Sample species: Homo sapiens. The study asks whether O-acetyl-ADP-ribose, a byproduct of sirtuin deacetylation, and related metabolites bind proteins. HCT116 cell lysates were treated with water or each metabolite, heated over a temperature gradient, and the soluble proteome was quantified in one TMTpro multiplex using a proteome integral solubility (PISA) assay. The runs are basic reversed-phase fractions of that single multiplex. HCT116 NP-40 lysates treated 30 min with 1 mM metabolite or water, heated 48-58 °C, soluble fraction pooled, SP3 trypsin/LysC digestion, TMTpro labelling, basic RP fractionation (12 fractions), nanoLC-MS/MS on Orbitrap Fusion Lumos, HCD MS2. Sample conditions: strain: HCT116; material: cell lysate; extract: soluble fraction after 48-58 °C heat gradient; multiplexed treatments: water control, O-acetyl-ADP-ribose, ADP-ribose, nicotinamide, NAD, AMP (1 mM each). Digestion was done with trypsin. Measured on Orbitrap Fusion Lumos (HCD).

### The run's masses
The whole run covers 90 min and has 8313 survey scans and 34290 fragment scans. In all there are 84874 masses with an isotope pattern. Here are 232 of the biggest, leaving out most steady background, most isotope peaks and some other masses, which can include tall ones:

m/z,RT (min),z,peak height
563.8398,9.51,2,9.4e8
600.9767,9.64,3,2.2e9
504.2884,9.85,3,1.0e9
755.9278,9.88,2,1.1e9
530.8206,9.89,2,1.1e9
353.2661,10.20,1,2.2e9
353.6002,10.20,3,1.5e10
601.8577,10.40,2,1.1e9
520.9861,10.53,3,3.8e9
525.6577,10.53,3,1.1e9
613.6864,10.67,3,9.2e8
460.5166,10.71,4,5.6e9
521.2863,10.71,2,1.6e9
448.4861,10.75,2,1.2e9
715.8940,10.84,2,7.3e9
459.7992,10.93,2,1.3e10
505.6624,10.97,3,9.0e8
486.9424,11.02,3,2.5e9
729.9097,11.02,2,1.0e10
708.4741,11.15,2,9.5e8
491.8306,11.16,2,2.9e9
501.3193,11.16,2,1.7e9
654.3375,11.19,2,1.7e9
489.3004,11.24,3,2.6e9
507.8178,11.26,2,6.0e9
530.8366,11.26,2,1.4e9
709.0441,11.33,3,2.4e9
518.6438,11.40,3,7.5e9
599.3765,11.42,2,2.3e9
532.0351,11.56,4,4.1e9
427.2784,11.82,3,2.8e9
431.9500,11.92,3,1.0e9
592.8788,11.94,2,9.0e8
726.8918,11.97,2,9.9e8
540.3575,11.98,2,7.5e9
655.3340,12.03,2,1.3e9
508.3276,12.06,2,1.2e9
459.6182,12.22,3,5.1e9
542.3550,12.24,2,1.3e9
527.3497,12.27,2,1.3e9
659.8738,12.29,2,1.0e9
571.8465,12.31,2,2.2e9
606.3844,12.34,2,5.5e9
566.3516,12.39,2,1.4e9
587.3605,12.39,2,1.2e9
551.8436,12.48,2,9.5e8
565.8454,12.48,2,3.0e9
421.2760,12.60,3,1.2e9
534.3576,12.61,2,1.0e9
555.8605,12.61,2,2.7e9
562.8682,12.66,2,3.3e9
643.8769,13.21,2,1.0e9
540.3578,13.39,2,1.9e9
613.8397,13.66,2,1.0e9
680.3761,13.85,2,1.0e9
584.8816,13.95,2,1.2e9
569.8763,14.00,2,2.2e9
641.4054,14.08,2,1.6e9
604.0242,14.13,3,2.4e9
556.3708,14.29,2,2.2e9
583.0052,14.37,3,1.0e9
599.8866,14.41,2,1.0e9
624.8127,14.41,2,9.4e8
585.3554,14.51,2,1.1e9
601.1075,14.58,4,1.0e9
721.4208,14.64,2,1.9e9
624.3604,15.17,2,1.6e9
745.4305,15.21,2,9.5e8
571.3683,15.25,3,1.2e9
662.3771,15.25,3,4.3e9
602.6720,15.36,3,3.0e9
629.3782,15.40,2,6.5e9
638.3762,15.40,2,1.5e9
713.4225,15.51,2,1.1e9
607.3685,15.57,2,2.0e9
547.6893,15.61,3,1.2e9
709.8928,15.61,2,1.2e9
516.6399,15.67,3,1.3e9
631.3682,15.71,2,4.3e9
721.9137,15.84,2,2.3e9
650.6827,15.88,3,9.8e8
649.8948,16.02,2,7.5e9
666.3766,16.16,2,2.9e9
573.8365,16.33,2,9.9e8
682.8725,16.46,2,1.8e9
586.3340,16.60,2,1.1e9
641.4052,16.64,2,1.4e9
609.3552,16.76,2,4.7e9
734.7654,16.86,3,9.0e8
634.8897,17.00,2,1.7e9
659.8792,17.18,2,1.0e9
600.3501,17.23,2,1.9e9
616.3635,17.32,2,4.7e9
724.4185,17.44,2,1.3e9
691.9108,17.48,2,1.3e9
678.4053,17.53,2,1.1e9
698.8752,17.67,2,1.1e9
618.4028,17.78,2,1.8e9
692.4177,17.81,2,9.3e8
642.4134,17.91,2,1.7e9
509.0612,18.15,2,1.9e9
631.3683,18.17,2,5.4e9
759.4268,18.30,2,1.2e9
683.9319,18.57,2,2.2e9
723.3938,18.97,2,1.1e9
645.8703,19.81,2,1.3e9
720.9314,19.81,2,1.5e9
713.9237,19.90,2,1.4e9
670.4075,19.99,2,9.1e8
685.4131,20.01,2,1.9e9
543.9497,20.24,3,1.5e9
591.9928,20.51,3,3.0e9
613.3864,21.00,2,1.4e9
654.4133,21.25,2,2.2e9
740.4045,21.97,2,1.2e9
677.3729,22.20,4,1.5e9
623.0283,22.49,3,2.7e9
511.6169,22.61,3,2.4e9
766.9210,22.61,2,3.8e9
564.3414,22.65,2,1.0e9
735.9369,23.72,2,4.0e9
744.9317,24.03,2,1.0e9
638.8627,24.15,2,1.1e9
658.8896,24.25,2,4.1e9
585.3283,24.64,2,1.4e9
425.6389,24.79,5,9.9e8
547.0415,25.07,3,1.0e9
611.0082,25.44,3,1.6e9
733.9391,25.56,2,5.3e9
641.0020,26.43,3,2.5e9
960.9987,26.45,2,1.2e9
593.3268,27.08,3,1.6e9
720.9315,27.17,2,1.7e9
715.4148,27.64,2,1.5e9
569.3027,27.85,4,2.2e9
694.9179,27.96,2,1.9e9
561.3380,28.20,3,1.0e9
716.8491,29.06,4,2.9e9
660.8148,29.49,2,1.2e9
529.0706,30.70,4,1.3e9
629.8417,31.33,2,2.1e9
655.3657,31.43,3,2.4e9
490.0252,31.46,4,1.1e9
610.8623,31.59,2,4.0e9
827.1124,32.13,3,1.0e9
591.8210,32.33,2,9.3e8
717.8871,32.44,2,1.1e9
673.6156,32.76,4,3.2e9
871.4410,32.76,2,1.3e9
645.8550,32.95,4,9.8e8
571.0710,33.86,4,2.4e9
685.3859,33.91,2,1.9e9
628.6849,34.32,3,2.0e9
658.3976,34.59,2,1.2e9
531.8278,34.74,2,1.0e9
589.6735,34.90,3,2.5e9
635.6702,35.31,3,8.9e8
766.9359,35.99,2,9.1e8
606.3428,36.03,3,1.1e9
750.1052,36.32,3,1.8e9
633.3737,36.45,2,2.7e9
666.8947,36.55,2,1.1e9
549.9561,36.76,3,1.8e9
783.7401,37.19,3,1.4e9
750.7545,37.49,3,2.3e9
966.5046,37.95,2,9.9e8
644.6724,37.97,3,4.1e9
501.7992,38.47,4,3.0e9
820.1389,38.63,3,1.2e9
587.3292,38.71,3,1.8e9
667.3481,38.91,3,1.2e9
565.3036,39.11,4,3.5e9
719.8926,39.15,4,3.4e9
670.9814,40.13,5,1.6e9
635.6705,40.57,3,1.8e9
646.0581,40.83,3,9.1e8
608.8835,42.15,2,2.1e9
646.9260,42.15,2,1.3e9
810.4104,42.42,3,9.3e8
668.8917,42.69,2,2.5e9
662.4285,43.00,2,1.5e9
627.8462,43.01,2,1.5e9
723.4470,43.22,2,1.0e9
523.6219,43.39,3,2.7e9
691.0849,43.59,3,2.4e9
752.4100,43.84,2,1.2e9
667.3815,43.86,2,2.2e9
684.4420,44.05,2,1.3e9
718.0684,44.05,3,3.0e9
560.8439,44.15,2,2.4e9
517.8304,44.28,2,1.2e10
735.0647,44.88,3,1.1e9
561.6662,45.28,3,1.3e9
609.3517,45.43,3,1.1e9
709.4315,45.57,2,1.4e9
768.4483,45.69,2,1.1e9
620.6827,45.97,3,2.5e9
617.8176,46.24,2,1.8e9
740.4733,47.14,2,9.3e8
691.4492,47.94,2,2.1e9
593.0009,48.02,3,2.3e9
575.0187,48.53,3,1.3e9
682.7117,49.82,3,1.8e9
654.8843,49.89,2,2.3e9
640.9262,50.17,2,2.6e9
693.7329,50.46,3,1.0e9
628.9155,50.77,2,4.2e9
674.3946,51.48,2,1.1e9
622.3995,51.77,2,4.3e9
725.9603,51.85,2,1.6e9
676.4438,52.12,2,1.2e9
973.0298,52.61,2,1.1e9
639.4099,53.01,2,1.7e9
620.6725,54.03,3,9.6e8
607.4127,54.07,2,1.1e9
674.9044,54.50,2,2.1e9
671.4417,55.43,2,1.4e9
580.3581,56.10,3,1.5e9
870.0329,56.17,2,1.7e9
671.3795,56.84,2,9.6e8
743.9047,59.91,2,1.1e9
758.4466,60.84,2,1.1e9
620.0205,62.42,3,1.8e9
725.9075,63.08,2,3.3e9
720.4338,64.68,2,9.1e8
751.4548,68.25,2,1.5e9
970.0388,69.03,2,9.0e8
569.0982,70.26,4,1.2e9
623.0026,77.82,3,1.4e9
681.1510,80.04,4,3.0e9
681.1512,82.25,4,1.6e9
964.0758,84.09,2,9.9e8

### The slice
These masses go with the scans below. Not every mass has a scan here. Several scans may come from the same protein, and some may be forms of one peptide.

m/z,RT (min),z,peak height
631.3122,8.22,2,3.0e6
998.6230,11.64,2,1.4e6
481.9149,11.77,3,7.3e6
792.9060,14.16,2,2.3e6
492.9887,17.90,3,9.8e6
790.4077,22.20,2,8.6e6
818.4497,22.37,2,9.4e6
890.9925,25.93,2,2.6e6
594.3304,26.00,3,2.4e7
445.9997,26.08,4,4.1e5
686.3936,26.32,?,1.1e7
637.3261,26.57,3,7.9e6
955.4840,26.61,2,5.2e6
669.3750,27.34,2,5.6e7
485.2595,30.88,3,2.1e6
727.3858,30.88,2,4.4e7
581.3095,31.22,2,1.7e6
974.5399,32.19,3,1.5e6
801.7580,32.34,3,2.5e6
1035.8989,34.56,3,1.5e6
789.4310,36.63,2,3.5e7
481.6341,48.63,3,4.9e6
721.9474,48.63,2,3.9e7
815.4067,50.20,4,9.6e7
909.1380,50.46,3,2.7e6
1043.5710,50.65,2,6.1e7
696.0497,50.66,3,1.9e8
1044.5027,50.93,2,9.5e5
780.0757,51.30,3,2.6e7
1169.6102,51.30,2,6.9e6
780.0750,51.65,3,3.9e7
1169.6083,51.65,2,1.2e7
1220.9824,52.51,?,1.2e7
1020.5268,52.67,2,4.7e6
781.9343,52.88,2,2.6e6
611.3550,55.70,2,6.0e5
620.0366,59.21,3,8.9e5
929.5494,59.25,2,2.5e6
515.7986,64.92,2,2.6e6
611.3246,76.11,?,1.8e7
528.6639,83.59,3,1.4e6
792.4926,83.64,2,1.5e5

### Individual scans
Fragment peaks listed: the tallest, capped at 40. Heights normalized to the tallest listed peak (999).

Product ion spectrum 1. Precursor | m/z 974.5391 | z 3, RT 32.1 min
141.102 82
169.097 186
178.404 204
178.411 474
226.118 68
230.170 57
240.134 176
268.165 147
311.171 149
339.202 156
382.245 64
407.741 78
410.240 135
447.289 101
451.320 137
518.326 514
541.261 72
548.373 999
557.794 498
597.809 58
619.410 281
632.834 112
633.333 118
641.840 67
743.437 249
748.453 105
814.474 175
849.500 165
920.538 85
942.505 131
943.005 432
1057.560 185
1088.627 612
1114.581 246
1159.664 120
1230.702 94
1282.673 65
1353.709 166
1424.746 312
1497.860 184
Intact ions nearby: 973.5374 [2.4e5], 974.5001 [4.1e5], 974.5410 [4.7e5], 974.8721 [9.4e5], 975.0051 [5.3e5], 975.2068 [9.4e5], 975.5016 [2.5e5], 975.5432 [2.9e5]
Match: [+304.2071]-AAAPQAENGPAAAPAVAAPAATEAPK[+304.2071]
Posterior probability: 0.99
Other candidates: none close
From: Spliceosome associated factor 3, U4/U6 recycling protein (SART3, Q15020)
What each peak is: internal AP-CO at 141.102, internal AP at 169.097, internal PQ at 226.118, internal AAP at 240.134, internal PAV at 268.165, internal PAAA at 311.171, internal APAV at 339.202, internal PAVAA at 410.240, b2 at 447.289, y1 at 451.320, b3 at 518.326, internal PAATEA at 541.261, y2 at 548.373, y3 at 619.410, b5 at 743.437, y4 at 748.453, b6 at 814.474, y5 at 849.500, y6 at 920.538, b8 at 1057.560, y8 at 1088.627, b9 at 1114.581, y9 at 1159.664, y10 at 1230.702, b11 at 1282.673, b12 at 1353.709, b13 at 1424.746, y13 at 1497.860

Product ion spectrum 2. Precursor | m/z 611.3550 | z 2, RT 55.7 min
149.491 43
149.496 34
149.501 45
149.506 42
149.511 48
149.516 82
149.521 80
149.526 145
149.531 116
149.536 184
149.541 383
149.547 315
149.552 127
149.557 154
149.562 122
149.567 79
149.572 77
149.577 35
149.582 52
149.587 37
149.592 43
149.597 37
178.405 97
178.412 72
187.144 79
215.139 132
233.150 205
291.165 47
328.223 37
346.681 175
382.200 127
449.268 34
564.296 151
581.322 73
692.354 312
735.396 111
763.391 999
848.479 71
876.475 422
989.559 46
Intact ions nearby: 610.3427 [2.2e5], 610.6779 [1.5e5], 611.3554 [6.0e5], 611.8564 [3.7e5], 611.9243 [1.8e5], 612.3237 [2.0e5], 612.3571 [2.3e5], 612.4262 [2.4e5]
Match: [+304.2071]-GSDQAIITL
Posterior probability: 0.99
Other candidates: none close
From: Basigin (BSG, P35613)
What each peak is: y2-H2O at 215.139, y2 at 233.150, y3-H2O at 328.223, b2 at 449.268, b3 at 564.296, b4 at 692.354, a5 at 735.396, b5 at 763.391, a6 at 848.479, b6 at 876.475, b7 at 989.559

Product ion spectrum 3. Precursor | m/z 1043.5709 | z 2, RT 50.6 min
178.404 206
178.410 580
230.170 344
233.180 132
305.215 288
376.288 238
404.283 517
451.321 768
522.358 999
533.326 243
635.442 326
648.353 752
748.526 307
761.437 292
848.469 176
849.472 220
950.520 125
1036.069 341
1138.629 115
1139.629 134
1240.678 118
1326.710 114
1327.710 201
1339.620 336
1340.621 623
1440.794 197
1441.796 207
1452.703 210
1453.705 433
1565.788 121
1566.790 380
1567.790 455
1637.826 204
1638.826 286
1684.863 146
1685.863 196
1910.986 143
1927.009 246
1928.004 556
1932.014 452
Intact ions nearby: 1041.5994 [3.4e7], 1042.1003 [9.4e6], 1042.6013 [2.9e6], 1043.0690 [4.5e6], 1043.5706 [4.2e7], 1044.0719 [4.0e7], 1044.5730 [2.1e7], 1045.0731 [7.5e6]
Match: [+304.2071]-VEDLSTC[+57.0215]NDLIAK[+304.2071]
Posterior probability: 0.95
Other candidates: [+304.2071]-LDDLSTC[+57.0215]NDLIAK[+304.2071] (0.05)
Another sequence also explains some of the peaks.
From: Oxysterol-binding protein 1 (OSBP, P22059)
What each peak is (first sequence): tag ion at 305.215, a1 at 376.288, b1 at 404.283, y1 at 451.321, y2 at 522.358, b2 at 533.326, y3 at 635.442, b3 at 648.353, y4 at 748.526, b4 at 761.437, b5 at 848.469

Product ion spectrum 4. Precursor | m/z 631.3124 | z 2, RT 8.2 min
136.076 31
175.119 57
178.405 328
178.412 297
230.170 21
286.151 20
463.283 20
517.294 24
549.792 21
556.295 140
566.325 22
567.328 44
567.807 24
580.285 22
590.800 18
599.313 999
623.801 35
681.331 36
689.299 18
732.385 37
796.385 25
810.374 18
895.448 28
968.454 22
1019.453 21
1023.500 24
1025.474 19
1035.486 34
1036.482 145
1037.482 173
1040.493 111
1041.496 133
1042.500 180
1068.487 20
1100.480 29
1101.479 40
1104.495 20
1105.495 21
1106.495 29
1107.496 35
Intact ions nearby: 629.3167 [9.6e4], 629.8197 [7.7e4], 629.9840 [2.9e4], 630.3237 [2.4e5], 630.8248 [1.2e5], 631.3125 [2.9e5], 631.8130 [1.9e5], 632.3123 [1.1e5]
Match: [+304.2071]-M[+15.9949]ETNYQR
Posterior probability: 0.90
Other candidates: none close
From: Elongator complex protein 1 (ELP1, O95163)
What each peak is: imm(Y) at 136.076, y1 at 175.119, y2-NH3 at 286.151, b2-CH4SO at 517.294, y4 at 580.285, precursor-CH4SO++ at 599.313, y5 at 681.331, b4-CH4SO at 732.385, b4 at 796.385, y6 at 810.374, b5-CH4SO at 895.448

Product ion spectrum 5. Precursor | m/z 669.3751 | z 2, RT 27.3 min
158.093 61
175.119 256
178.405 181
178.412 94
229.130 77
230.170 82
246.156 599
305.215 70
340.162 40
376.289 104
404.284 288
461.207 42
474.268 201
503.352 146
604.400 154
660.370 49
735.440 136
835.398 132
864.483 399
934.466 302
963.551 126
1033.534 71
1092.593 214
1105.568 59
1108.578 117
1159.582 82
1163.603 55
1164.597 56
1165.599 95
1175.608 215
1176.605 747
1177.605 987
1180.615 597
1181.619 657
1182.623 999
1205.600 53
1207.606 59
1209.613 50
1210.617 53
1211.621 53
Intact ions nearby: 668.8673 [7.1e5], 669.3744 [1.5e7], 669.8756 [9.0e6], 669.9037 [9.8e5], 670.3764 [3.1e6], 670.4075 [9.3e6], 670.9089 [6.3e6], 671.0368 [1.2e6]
Match: [+304.2071]-VVTMEVEAR
Posterior probability: 0.99
Other candidates: none close
From: Copine-1 (CPNE1, Q99829)
What each peak is: y1-NH3 at 158.093, y1 at 175.119, y2-NH3 at 229.130, y2 at 246.156, tag ion at 305.215, a1 at 376.289, b1 at 404.284, internal VTME at 461.207, y4 at 474.268, b2 at 503.352, b3 at 604.400, precursor-H2O++ at 660.370, b4 at 735.440, y7 at 835.398, b5 at 864.483, y8 at 934.466, b6 at 963.551, b7 at 1092.593

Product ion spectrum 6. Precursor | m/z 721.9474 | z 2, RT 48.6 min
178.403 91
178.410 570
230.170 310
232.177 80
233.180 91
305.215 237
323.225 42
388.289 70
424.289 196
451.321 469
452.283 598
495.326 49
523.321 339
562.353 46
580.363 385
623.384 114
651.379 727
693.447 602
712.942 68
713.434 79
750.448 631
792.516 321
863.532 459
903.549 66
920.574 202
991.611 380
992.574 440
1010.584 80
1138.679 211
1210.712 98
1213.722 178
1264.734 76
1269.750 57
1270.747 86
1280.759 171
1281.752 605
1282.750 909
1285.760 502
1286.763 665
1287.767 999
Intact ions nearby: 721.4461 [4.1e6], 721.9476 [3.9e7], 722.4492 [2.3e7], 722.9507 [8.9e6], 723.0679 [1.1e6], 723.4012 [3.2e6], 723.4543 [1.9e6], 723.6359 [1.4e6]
Match: [+304.2071]-FAQVLEK[+304.2071]
Posterior probability: 0.99
Other candidates: none close
From: Long-chain fatty acid transport protein 4 (SLC27A4, Q6P1M0)
What each peak is: tag ion at 305.215, a1 at 424.289, y1 at 451.321, b1 at 452.283, a2 at 495.326, b2 at 523.321, y2-H2O at 562.353, y2 at 580.363, a3 at 623.384, b3 at 651.379, y3 at 693.447, precursor-H2O++ at 712.942, precursor-NH3++ at 713.434, b4 at 750.448, y4 at 792.516, b5 at 863.532, y5-NH3 at 903.549, y5 at 920.574, y6 at 991.611, b6 at 992.574

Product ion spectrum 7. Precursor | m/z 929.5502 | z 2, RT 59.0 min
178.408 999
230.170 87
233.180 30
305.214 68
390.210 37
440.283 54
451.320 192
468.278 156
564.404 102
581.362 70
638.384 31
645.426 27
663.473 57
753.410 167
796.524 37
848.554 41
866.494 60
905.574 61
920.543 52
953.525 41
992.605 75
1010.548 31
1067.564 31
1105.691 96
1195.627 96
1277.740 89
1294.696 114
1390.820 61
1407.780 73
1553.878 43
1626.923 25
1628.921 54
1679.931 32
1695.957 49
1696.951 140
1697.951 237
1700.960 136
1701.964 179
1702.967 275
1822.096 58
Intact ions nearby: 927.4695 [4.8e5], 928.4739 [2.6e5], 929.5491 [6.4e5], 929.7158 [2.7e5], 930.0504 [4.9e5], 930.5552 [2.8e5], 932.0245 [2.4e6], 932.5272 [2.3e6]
Match: [+304.2071]-YLGDLSGGQVLK[+304.2071]
Posterior probability: 0.99
Other candidates: none close
From: Heme oxygenase 1 (HMOX1, P09601)
What each peak is: tag ion at 305.214, a1 at 440.283, y1 at 451.320, b1 at 468.278, y2 at 564.404, b2 at 581.362, b3 at 638.384, y3 at 663.473, b4 at 753.410, y5 at 848.554, b5 at 866.494, y6 at 905.574, precursor-H2O++ at 920.543, b6 at 953.525, y7 at 992.605, b7 at 1010.548, b8 at 1067.564, y8 at 1105.691, b9 at 1195.627, y10 at 1277.740, b10 at 1294.696, y11 at 1390.820, b11 at 1407.780

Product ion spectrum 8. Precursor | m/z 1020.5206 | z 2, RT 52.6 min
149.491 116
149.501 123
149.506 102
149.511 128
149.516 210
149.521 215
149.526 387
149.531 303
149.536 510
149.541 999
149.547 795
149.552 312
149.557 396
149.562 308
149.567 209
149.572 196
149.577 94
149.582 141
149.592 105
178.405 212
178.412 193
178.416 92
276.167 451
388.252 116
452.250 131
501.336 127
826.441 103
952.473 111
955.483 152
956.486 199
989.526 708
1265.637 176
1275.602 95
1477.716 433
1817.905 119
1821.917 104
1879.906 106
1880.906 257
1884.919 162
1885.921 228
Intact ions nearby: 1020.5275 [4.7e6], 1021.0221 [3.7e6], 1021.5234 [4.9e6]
Match: none found

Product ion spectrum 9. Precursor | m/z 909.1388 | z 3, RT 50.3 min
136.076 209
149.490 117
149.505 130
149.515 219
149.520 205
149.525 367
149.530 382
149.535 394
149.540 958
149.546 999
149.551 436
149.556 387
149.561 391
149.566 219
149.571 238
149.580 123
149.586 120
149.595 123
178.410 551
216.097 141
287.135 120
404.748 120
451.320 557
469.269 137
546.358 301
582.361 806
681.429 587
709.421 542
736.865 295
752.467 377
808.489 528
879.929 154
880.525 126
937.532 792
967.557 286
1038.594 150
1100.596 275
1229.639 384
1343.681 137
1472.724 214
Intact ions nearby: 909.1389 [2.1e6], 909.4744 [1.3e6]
Match: [+304.2071]-GLAYVEYENESQASQAVMK[+304.2071]
Posterior probability: 0.99
Other candidates: none close
From: Spliceosome associated factor 3, U4/U6 recycling protein (SART3, Q15020)
What each peak is: imm(Y) at 136.076, internal SQ at 216.097, internal SQA at 287.135, y1 at 451.320, b3 at 546.358, y2 at 582.361, y3 at 681.429, b4 at 709.421, y4 at 752.467, b5 at 808.489, y5 at 880.525, b6 at 937.532, y6 at 967.557, y7 at 1038.594, b7 at 1100.596, b8 at 1229.639, b9 at 1343.681, b10 at 1472.724

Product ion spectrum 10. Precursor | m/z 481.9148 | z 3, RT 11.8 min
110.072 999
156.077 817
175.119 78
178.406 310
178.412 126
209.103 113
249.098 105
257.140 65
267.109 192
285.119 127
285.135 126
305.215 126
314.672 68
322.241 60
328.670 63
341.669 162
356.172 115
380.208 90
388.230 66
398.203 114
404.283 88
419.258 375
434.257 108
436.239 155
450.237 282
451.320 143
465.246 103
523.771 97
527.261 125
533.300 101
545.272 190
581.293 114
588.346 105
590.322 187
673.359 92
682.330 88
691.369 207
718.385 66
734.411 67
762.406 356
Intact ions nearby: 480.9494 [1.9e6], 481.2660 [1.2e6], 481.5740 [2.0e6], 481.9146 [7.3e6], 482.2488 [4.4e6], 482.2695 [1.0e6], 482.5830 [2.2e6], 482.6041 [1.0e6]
Match: [+304.2071]-NNGTAHFLEH
Posterior probability: 0.99
Other candidates: none close
From: Mitochondrial-processing peptidase subunit beta (PMPCB, O75439)
What each peak is: imm(H) at 110.072, y1 at 156.077, internal AH at 209.103, internal HF-CO at 257.140, y2-H2O at 267.109, y2 at 285.119, internal HF at 285.135, tag ion at 305.215, y5++ at 341.669, internal AHF at 356.172, y3 at 398.203, b1 at 419.258, b6++ at 450.237, b7++ at 523.771, y4-H2O at 527.261, b2 at 533.300, y4 at 545.272, b3 at 590.322, b4-H2O at 673.359, y5 at 682.330, b4 at 691.369, a5 at 734.411, b5 at 762.406

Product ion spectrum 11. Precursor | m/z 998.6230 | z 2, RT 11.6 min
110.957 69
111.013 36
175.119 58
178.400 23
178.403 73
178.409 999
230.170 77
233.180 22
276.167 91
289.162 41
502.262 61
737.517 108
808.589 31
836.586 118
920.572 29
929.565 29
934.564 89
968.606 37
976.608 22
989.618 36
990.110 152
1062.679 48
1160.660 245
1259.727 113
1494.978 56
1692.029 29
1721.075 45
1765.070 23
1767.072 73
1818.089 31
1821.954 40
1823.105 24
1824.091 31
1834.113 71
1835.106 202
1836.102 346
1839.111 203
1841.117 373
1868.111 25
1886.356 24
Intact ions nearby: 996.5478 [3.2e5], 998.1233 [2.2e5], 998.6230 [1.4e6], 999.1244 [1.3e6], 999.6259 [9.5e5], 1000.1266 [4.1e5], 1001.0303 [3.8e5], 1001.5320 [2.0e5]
Match: [+304.2071]-K[+304.2071]VPEK[+304.2071]PETR
Posterior probability: 0.99
Other candidates: none close
From: Spliceosome associated factor 3, U4/U6 recycling protein (SART3, Q15020)
What each peak is: y1 at 175.119, y2 at 276.167, y4 at 502.262, b1 at 737.517, a2 at 808.589, b2 at 836.586, y5 at 934.564, precursor-H2O++ at 989.618, precursor-NH3++ at 990.110, b4 at 1062.679, y7 at 1160.660, y8 at 1259.727, b5 at 1494.978, b7 at 1721.075

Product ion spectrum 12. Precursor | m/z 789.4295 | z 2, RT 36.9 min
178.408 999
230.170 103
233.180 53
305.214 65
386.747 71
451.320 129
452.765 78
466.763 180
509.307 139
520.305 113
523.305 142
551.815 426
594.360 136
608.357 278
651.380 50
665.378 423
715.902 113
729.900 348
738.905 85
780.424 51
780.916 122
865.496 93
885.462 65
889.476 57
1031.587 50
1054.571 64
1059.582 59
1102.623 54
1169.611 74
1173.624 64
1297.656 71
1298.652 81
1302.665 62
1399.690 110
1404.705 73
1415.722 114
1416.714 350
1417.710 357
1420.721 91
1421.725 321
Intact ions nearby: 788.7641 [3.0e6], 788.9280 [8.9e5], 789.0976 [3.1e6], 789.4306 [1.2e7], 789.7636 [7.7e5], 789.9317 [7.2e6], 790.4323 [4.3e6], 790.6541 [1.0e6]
Match: not identified

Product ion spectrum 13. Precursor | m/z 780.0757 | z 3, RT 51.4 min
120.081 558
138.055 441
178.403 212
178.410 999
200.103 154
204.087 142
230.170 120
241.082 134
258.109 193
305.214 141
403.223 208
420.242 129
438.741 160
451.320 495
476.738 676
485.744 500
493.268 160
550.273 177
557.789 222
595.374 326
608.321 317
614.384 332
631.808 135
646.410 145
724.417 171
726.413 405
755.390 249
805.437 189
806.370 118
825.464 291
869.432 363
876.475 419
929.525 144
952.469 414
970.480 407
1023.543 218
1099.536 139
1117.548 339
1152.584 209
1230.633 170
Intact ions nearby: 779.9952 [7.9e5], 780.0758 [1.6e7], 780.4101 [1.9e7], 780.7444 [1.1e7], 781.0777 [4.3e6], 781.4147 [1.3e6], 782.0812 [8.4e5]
Match: [+304.2071]-ESVNAAFEM[+15.9949]TLTEGSK[+304.2071]
Posterior probability: 0.99
Other candidates: none close
From: Enoyl-CoA hydratase, mitochondrial (ECHS1, P30084)
What each peak is: imm(F) at 120.081, tag ion at 305.214, y1 at 451.320, y3 at 595.374, y4 at 724.417, b5 at 805.437, y5 at 825.464, b6 at 876.475, b7 at 1023.543, b8 at 1152.584

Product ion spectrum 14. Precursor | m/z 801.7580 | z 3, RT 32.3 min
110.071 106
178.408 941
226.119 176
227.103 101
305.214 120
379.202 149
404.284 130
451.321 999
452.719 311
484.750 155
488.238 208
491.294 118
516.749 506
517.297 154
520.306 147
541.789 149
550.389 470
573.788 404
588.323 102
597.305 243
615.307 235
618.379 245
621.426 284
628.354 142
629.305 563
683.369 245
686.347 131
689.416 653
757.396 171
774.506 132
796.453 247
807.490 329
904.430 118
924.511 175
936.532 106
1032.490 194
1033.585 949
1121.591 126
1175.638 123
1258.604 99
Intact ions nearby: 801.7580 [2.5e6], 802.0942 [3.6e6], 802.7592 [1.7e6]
Match: [+304.2071]-WHEM[+15.9949]AGPQLPEGEAVK[+304.2071]
Posterior probability: 0.99
Other candidates: none close
From: Mesoderm induction early response protein 2 (MIER2, Q8N344)
What each peak is: imm(H) at 110.071, internal PQ at 226.119, internal PE at 227.103, tag ion at 305.214, b3++ at 379.202, y1 at 451.321, b4++ at 452.719, b5++ at 488.238, b1 at 491.294, b6++ at 516.749, y7++ at 517.297, y2 at 550.389, y3 at 621.426, b2 at 628.354, b8++ at 629.305, b3 at 757.396, y5 at 807.490, b4 at 904.430, y6 at 936.532, b6 at 1032.490, y7 at 1033.585

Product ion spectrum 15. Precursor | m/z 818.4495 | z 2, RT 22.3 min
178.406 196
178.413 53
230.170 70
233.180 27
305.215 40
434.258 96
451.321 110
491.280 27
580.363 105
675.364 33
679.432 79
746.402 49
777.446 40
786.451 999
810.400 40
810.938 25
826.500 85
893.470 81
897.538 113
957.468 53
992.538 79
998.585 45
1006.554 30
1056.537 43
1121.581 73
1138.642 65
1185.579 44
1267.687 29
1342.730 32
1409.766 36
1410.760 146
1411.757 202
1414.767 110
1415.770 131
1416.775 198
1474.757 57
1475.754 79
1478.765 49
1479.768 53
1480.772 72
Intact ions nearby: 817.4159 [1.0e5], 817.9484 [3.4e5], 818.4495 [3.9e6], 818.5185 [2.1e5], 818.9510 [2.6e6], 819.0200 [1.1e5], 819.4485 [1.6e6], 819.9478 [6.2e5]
Match: [+304.2071]-EGM[+15.9949]TAFVEK[+304.2071]
Posterior probability: 0.99
Other candidates: none close
From: Enoyl-CoA hydratase, mitochondrial (ECHS1, P30084)
What each peak is: tag ion at 305.215, b1 at 434.258, y1 at 451.321, b2 at 491.280, y2 at 580.363, b4-CH4SO at 675.364, y3 at 679.432, b5-CH4SO at 746.402, precursor-CH4SO++ at 786.451, b5 at 810.400, y4 at 826.500, b6-CH4SO at 893.470, y5 at 897.538, b6 at 957.468, b7-CH4SO at 992.538, y6 at 998.585, b7 at 1056.537, b8-CH4SO at 1121.581, y8-CH4SO at 1138.642, b8 at 1185.579

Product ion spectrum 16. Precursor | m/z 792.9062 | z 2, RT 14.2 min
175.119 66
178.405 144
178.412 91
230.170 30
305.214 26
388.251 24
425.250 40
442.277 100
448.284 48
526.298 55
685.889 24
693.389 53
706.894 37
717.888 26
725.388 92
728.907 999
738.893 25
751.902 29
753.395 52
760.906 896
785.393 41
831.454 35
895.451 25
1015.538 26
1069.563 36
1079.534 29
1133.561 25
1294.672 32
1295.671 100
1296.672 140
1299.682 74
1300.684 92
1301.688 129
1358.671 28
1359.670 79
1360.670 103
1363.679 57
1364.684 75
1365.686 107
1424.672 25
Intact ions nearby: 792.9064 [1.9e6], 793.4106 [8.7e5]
Match: [+304.2071]-M[+15.9949]NSLEM[+15.9949]TPAVR
Posterior probability: 0.90
Other candidates: none close
From: Heme oxygenase 1 (HMOX1, P09601)
What each peak is: y1 at 175.119, tag ion at 305.214, y4-NH3 at 425.250, y4 at 442.277, y5-NH3 at 526.298, precursor-CH4SO++ at 760.906, b5-CH4SO at 831.454, b5 at 895.451, y10-CH4SO at 1069.563, b7-CH4SO at 1079.534, y10 at 1133.561

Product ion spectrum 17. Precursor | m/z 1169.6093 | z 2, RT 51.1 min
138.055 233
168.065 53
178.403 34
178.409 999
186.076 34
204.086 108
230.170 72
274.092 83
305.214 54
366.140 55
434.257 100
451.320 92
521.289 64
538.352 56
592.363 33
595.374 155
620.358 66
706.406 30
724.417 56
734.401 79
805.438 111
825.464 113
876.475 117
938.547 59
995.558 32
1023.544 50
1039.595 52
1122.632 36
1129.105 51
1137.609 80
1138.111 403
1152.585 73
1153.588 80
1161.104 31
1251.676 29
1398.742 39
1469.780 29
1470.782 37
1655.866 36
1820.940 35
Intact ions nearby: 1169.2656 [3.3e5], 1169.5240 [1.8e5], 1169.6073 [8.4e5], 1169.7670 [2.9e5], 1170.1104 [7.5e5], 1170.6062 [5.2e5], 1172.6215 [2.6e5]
The same neutral mass as scan 13, at another charge and at about the same time. The peaks in common include scan 13's b5, b6, b7, b8, y1, y3, y4 and y5.
Match: [+304.2071]-ESVNAAFEM[+15.9949]TLTEGSK[+304.2071]
Posterior probability: 0.99
Other candidates: none close
From: Enoyl-CoA hydratase, mitochondrial (ECHS1, P30084)
What each peak is: tag ion at 305.214, b1 at 434.257, y1 at 451.320, b2 at 521.289, y2 at 538.352, a3 at 592.363, y3 at 595.374, b3 at 620.358, y4-H2O at 706.406, y4 at 724.417, b4 at 734.401, b5 at 805.438, y5 at 825.464, b6 at 876.475, y6 at 938.547, b7 at 1023.544, y7 at 1039.595, y8-CH4SO at 1122.632, precursor-CH4SO++ at 1137.609, b8 at 1152.585, b8 M+1 at 1153.588, precursor-NH3++ at 1161.104, y9-CH4SO at 1251.676, y10-CH4SO at 1398.742, y11-CH4SO at 1469.780, y11-CH4SO M+1 at 1470.782

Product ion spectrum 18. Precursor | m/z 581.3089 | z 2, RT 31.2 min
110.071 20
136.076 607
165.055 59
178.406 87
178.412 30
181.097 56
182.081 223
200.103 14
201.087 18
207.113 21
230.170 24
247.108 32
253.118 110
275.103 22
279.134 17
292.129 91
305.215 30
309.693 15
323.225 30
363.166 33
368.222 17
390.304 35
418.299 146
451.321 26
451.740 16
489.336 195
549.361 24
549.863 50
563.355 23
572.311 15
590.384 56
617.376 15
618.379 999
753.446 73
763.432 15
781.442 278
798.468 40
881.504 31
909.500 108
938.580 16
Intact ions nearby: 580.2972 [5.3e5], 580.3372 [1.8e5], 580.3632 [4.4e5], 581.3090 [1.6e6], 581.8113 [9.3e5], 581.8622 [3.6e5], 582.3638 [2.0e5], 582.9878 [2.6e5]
Match: [+304.2071]-LAEYQAY
Posterior probability: 0.99
Other candidates: none close
From: Spliceosome associated factor 3, U4/U6 recycling protein (SART3, Q15020)
What each peak is: imm(Y) at 136.076, y1 at 182.081, internal QA at 200.103, internal AE at 201.087, y2 at 253.118, internal YQ at 292.129, tag ion at 305.215, y3-H2O at 363.166, a1 at 390.304, b1 at 418.299, b2 at 489.336, a3 at 590.384, b3 at 618.379, a4 at 753.446, b4-H2O at 763.432, b4 at 781.442, a5 at 881.504, b5 at 909.500

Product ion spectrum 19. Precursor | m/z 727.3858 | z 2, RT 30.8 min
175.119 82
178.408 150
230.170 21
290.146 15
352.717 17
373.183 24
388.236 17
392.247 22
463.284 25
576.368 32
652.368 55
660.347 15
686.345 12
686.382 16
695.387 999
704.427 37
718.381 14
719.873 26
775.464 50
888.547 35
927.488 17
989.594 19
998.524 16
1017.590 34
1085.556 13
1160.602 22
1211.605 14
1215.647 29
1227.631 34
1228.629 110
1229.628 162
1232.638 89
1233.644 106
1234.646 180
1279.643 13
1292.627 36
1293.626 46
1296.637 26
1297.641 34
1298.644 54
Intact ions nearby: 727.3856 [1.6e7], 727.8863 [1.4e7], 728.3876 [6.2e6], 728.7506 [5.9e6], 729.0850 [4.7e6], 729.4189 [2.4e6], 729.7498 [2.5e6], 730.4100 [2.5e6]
Match: [+304.2071]-SALQALEM[+15.9949]DR
Posterior probability: 0.90
Other candidates: none close
From: Spliceosome associated factor 3, U4/U6 recycling protein (SART3, Q15020)
What each peak is: y1 at 175.119, y2 at 290.146, y3-CH4SO at 373.183, b1 at 392.247, b2 at 463.284, b3 at 576.368, y6-CH4SO at 686.345, precursor-CH4SO++ at 695.387, b4 at 704.427, precursor-H2O++ at 718.381, b5 at 775.464, b6 at 888.547, y8-CH4SO at 927.488, a7 at 989.594, y9-CH4SO at 998.524, b7 at 1017.590, b9-CH4SO at 1215.647, b9 at 1279.643

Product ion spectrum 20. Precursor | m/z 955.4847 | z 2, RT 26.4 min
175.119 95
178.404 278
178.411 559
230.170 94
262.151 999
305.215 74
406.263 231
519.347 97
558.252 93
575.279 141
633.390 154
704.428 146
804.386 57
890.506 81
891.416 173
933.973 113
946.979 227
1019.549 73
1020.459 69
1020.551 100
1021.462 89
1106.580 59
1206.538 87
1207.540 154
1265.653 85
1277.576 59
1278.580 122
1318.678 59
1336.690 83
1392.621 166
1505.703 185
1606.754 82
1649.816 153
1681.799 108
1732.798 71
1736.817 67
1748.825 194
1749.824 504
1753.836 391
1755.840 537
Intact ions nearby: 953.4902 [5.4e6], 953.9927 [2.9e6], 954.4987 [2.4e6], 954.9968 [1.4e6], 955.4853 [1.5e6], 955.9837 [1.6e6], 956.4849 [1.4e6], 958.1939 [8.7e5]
Match: [+304.2071]-TLNAWESGTAPTDSR
Posterior probability: 0.99
Other candidates: none close
From: Oxysterol-binding protein 1 (OSBP, P22059)
What each peak is: y1 at 175.119, y2 at 262.151, tag ion at 305.215, b1 at 406.263, b2 at 519.347, y5-NH3 at 558.252, y5 at 575.279, b3 at 633.390, b4 at 704.428, y8 at 804.386, b5 at 890.506, y9 at 891.416, b6 at 1019.549, y10 at 1020.459, b7 at 1106.580, y11 at 1206.538, y12 at 1277.576

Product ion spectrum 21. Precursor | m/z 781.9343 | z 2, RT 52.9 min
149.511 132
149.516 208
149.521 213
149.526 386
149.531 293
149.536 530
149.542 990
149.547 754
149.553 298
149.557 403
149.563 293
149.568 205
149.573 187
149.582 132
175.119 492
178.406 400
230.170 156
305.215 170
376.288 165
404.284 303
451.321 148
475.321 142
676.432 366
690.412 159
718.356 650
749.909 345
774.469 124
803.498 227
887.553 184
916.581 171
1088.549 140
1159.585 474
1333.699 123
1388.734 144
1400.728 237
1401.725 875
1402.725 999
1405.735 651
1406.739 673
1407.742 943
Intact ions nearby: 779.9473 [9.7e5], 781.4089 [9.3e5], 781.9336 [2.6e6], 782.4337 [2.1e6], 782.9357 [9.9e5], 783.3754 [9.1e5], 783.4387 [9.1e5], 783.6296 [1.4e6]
Match: [+304.2071]-VANTLIGNWDR
Posterior probability: 0.99
Other candidates: none close
From: Mitochondrial-processing peptidase subunit beta (PMPCB, O75439)
What each peak is: y1 at 175.119, tag ion at 305.215, a1 at 376.288, b1 at 404.284, b2 at 475.321, b4 at 690.412, b5 at 803.498, b6 at 916.581, y9 at 1088.549, y10 at 1159.585

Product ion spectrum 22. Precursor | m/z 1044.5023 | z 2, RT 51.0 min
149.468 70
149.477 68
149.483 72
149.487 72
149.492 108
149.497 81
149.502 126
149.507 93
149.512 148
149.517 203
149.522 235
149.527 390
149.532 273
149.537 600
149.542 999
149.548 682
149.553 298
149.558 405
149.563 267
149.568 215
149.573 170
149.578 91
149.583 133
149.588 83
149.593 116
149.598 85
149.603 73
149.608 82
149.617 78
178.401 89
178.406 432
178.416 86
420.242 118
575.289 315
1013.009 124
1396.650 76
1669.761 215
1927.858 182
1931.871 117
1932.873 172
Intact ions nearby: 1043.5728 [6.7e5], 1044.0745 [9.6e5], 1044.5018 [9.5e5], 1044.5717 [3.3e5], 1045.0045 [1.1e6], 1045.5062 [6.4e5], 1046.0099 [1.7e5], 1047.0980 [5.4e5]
Match: [+304.2071]-DSWSQLFTEDSQGQR
Posterior probability: 0.60
Other candidates: none close
From: Aurora kinase A- and ninein-interacting protein (AUNIP, Q9H7T9), if the peptide is right
What each peak is: b1 at 420.242, y5 at 575.289

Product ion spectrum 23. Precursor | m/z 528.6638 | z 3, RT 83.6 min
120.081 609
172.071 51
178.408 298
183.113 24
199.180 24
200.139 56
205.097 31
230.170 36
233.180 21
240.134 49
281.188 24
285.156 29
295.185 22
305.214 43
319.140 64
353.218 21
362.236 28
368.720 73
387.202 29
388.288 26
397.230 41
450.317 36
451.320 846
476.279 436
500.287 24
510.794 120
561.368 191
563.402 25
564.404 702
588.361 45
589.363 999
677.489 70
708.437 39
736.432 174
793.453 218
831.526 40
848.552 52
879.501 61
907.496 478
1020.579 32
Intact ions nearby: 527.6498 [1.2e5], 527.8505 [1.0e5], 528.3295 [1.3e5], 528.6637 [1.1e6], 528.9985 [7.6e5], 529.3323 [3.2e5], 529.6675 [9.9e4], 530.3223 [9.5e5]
Match: [+304.2071]-GNIFGNLLK[+304.2071]
Posterior probability: 0.99
Other candidates: none close
From: ADP-ribosylation factor 3 (ARF3, P61204)
What each peak is: imm(F) at 120.081, internal GN at 172.071, internal FG at 205.097, internal GNL at 285.156, tag ion at 305.214, internal FGN at 319.140, b1 at 362.236, y1 at 451.320, b2 at 476.279, a3 at 561.368, y2 at 564.404, b3 at 589.363, y3 at 677.489, a4 at 708.437, b4 at 736.432, b5 at 793.453, y5-NH3 at 831.526, y5 at 848.552, a6 at 879.501, b6 at 907.496, b7 at 1020.579

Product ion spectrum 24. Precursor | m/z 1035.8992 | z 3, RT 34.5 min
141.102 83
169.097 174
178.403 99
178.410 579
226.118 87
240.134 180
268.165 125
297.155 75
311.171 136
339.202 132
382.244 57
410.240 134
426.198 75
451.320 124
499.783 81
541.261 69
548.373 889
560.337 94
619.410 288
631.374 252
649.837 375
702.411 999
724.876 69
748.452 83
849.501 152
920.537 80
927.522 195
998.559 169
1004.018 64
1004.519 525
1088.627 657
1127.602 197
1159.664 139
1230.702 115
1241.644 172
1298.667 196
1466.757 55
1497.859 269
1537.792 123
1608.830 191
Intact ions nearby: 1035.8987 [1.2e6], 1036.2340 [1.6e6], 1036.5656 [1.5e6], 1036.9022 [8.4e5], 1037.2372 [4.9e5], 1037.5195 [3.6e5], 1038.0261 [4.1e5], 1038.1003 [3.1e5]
Relative to scan 1, the neutral mass is about 184.08 Da heavier. The peaks in common include that scan's y3, y4, y5, y6, y8, y9, y10 and y13. Moved by the same mass: scan 1's b2 to 631.374 (b4 here), b3 to 702.411 (b5 here), b5 to 927.522 (b7 here), b6 to 998.559 (b8 here), b8 to 1241.644 (b10 here).
Match: [+304.2071]-PSAAAPQAENGPAAAPAVAAPAATEAPK[+304.2071]
Posterior probability: 0.99
Other candidates: none close
From: Spliceosome associated factor 3, U4/U6 recycling protein (SART3, Q15020)
What each peak is: internal AP-CO at 141.102, internal AP at 169.097, internal PQ at 226.118, internal AAP at 240.134, internal PAV at 268.165, internal APQ at 297.155, internal AAAP at 311.171, internal APAV at 339.202, internal PAVAA at 410.240, internal PQAE at 426.198, y1 at 451.320, internal PAATEA at 541.261, y2 at 548.373, b3 at 560.337, y3 at 619.410, b4 at 631.374, b5 at 702.411, y4 at 748.452, y5 at 849.501, y6 at 920.537, b7 at 927.522, b8 at 998.559, y8 at 1088.627, b9 at 1127.602, y9 at 1159.664, y10 at 1230.702, b10 at 1241.644, b11 at 1298.667, b13 at 1466.757, y13 at 1497.859, b14 at 1537.792, b15 at 1608.830

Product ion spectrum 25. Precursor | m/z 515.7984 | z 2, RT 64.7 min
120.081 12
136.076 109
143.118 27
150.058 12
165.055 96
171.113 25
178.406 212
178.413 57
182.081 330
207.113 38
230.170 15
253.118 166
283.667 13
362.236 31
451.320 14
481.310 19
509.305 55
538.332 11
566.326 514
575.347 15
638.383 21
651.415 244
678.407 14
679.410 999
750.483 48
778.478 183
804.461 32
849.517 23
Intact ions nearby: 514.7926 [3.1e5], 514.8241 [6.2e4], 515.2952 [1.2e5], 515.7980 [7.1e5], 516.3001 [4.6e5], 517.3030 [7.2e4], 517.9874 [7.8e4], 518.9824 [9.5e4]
Match: [+304.2071]-GFGLVAY
Posterior probability: 0.99
Other candidates: none close
From: KH homology domain-containing protein 4 (KHDC4, Q7Z7F0)
What each peak is: imm(F) at 120.081, imm(Y) at 136.076, internal GL-CO at 143.118, internal GL at 171.113, y1 at 182.081, y2 at 253.118, b1 at 362.236, a2 at 481.310, b2 at 509.305, a3 at 538.332, b3 at 566.326, a4 at 651.415, b4 at 679.410, a5 at 750.483, b5 at 778.478, b6 at 849.517

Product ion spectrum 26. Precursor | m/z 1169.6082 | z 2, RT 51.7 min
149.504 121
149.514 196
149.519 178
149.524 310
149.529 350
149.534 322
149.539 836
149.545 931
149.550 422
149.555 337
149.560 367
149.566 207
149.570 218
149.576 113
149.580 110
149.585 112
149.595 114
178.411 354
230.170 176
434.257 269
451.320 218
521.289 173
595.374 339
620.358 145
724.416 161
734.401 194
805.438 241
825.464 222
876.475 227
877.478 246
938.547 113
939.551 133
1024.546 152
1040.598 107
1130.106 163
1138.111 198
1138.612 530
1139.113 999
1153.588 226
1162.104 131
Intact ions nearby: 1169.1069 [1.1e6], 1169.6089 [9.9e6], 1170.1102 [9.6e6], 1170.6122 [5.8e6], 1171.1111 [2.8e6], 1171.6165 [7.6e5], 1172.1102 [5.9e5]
The same precursor as scan 17. Shared peaks include that scan's b4, b5, b6, y1, y3, y4, y5 and y6.
Match: [+304.2071]-ESVNAAFEM[+15.9949]TLTEGSK[+304.2071]
Posterior probability: 0.99
Other candidates: none close
From: Enoyl-CoA hydratase, mitochondrial (ECHS1, P30084)
What each peak is: b1 at 434.257, y1 at 451.320, b2 at 521.289, y3 at 595.374, b3 at 620.358, y4 at 724.416, b4 at 734.401, b5 at 805.438, y5 at 825.464, b6 at 876.475, b6 M+1 at 877.478, y6 at 938.547, y6 M+1 at 939.551

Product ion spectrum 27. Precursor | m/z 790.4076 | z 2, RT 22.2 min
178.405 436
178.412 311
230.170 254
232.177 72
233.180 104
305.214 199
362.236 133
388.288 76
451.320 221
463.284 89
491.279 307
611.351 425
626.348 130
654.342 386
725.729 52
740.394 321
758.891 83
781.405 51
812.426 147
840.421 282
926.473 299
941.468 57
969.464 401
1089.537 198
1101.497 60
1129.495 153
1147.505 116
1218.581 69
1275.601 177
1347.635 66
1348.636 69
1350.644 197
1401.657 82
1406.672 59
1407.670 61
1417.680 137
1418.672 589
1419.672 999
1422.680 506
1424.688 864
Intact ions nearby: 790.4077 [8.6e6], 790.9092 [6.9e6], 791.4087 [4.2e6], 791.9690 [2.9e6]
Match: [+304.2071]-GEYWEC[+57.0215]K[+304.2071]
Posterior probability: 0.99
Other candidates: none close
From: Oxysterol-binding protein 1 (OSBP, P22059)
What each peak is: tag ion at 305.214, b1 at 362.236, y1 at 451.320, a2 at 463.284, b2 at 491.279, y2 at 611.351, a3 at 626.348, b3 at 654.342, y3 at 740.394, precursor-H2O++ at 781.405, a4 at 812.426, b4 at 840.421, y4 at 926.473, a5 at 941.468, b5 at 969.464, y5 at 1089.537, a6 at 1101.497, b6 at 1129.495, y6 at 1218.581

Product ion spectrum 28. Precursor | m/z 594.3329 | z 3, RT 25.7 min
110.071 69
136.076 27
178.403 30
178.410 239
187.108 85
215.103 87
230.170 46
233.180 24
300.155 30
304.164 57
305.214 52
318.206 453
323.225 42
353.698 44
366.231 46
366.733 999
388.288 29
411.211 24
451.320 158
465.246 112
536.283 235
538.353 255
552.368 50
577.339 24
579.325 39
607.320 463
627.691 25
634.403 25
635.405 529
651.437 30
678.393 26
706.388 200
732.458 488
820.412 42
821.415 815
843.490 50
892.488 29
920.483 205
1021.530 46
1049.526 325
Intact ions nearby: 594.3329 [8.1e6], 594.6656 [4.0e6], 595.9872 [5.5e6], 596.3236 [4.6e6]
Match: [+304.2071]-C[+57.0215]AAVDVEPPSK[+304.2071]
Posterior probability: 0.99
Other candidates: none close
From: Spliceosome associated factor 3, U4/U6 recycling protein (SART3, Q15020)
What each peak is: internal VD-CO at 187.108, internal VD at 215.103, tag ion at 305.214, y3++ at 318.206, y4++ at 366.733, y1 at 451.320, b1 at 465.246, b2 at 536.283, y2 at 538.353, a3 at 579.325, b3 at 607.320, y3 at 635.405, a4 at 678.393, b4 at 706.388, y4 at 732.458, b5 at 821.415, y5-H2O at 843.490, a6 at 892.488, b6 at 920.483, a7 at 1021.530, b7 at 1049.526

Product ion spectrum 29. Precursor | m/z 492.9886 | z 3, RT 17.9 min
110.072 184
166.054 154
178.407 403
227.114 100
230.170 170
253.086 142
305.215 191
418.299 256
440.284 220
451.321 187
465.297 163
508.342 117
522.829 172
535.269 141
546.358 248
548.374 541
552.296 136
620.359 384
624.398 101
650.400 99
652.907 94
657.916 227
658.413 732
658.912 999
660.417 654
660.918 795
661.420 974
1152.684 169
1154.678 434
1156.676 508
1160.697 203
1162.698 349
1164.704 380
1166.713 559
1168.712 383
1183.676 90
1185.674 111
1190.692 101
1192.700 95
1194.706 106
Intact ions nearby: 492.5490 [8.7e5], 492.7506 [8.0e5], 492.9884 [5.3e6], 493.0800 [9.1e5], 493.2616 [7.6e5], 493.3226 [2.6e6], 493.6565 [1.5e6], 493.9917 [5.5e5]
Match: [+304.2071]-IQLNRPK[+304.2071]
Posterior probability: 0.55
Other candidates: [+304.2071]-INQLRPK[+304.2071] (0.05)
Another sequence also explains some of the peaks.
From: Enoyl-CoA hydratase, mitochondrial (ECHS1, P30084), if the peptide is right
What each peak is (first sequence): tag ion at 305.215, b1 at 418.299, y1 at 451.321, b5++ at 465.297, b2 at 546.358, y2 at 548.374

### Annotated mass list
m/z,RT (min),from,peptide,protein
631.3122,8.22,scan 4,[+304.2071]-M[+15.9949]ETNYQR,ELP1
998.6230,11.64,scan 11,[+304.2071]-K[+304.2071]VPEK[+304.2071]PETR,SART3
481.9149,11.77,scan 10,[+304.2071]-NNGTAHFLEH,PMPCB
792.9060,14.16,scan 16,[+304.2071]-M[+15.9949]NSLEM[+15.9949]TPAVR,HMOX1
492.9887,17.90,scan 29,[+304.2071]-IQLNRPK[+304.2071] (uncertain),"ECHS1, if the peptide is right"
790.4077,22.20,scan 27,[+304.2071]-GEYWEC[+57.0215]K[+304.2071],OSBP
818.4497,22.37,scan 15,[+304.2071]-EGM[+15.9949]TAFVEK[+304.2071],ECHS1
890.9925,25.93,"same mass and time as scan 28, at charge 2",[+304.2071]-C[+57.0215]AAVDVEPPSK[+304.2071],SART3
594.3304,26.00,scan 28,[+304.2071]-C[+57.0215]AAVDVEPPSK[+304.2071],SART3
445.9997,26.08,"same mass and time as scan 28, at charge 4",[+304.2071]-C[+57.0215]AAVDVEPPSK[+304.2071],SART3
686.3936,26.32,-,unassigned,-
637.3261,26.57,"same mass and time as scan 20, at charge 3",[+304.2071]-TLNAWESGTAPTDSR,OSBP
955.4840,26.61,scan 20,[+304.2071]-TLNAWESGTAPTDSR,OSBP
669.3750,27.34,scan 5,[+304.2071]-VVTMEVEAR,CPNE1
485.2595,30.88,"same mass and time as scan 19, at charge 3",[+304.2071]-SALQALEM[+15.9949]DR,SART3
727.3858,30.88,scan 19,[+304.2071]-SALQALEM[+15.9949]DR,SART3
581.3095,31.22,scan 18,[+304.2071]-LAEYQAY,SART3
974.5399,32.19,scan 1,[+304.2071]-AAAPQAENGPAAAPAVAAPAATEAPK[+304.2071],SART3
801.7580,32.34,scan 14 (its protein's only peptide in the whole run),[+304.2071]-WHEM[+15.9949]AGPQLPEGEAVK[+304.2071],MIER2 (rests on one peptide)
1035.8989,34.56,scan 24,[+304.2071]-PSAAAPQAENGPAAAPAVAAPAATEAPK[+304.2071],SART3
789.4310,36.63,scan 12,unassigned,-
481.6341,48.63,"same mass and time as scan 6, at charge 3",[+304.2071]-FAQVLEK[+304.2071],SLC27A4
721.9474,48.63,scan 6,[+304.2071]-FAQVLEK[+304.2071],SLC27A4
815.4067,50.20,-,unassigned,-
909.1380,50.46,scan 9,[+304.2071]-GLAYVEYENESQASQAVMK[+304.2071],SART3
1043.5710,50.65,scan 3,[+304.2071]-VEDLSTC[+57.0215]NDLIAK[+304.2071],OSBP
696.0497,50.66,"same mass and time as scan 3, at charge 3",[+304.2071]-VEDLSTC[+57.0215]NDLIAK[+304.2071],OSBP
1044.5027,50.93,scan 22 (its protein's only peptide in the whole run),[+304.2071]-DSWSQLFTEDSQGQR (uncertain),"AUNIP, if the peptide is right (rests on one peptide)"
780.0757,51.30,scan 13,[+304.2071]-ESVNAAFEM[+15.9949]TLTEGSK[+304.2071],ECHS1
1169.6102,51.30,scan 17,[+304.2071]-ESVNAAFEM[+15.9949]TLTEGSK[+304.2071],ECHS1
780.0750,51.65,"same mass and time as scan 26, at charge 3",[+304.2071]-ESVNAAFEM[+15.9949]TLTEGSK[+304.2071],ECHS1
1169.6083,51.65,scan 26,[+304.2071]-ESVNAAFEM[+15.9949]TLTEGSK[+304.2071],ECHS1
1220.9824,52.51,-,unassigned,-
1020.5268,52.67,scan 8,unassigned,-
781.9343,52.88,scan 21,[+304.2071]-VANTLIGNWDR,PMPCB
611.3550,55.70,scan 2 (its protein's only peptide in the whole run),[+304.2071]-GSDQAIITL,BSG (rests on one peptide)
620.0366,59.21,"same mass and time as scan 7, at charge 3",[+304.2071]-YLGDLSGGQVLK[+304.2071],HMOX1
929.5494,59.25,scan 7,[+304.2071]-YLGDLSGGQVLK[+304.2071],HMOX1
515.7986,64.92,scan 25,[+304.2071]-GFGLVAY,KHDC4
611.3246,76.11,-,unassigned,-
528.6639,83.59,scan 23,[+304.2071]-GNIFGNLLK[+304.2071],ARF3
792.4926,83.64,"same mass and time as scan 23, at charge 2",[+304.2071]-GNIFGNLLK[+304.2071],ARF3

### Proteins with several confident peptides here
- Scans 1, 9, 11, 18, 19, 24 and 28: 7 peptides of Spliceosome associated factor 3, U4/U6 recycling protein (SART3, Q15020). These scans cover residues 310-316, 670-680, 758-767, 842-860, 882-890 and 923-950 of its 963 residues.
- Scans 3, 20 and 27: 3 peptides of Oxysterol-binding protein 1 (OSBP, P22059). These scans cover residues 218-230, 702-716 and 789-795 of its 807 residues.
- Scans 7 and 16: 2 peptides of Heme oxygenase 1 (HMOX1, P09601). These scans cover residues 137-148 and 186-196 of its 288 residues.
- Scans 10 and 21: 2 peptides of Mitochondrial-processing peptidase subunit beta (PMPCB, O75439). These scans cover residues 96-105 and 315-325 of its 489 residues.
- Scans 13, 15, 17 and 26: 2 peptides of Enoyl-CoA hydratase, mitochondrial (ECHS1, P30084). These scans cover residues 242-257 and 274-282 of its 290 residues. Scan 29 may belong here too.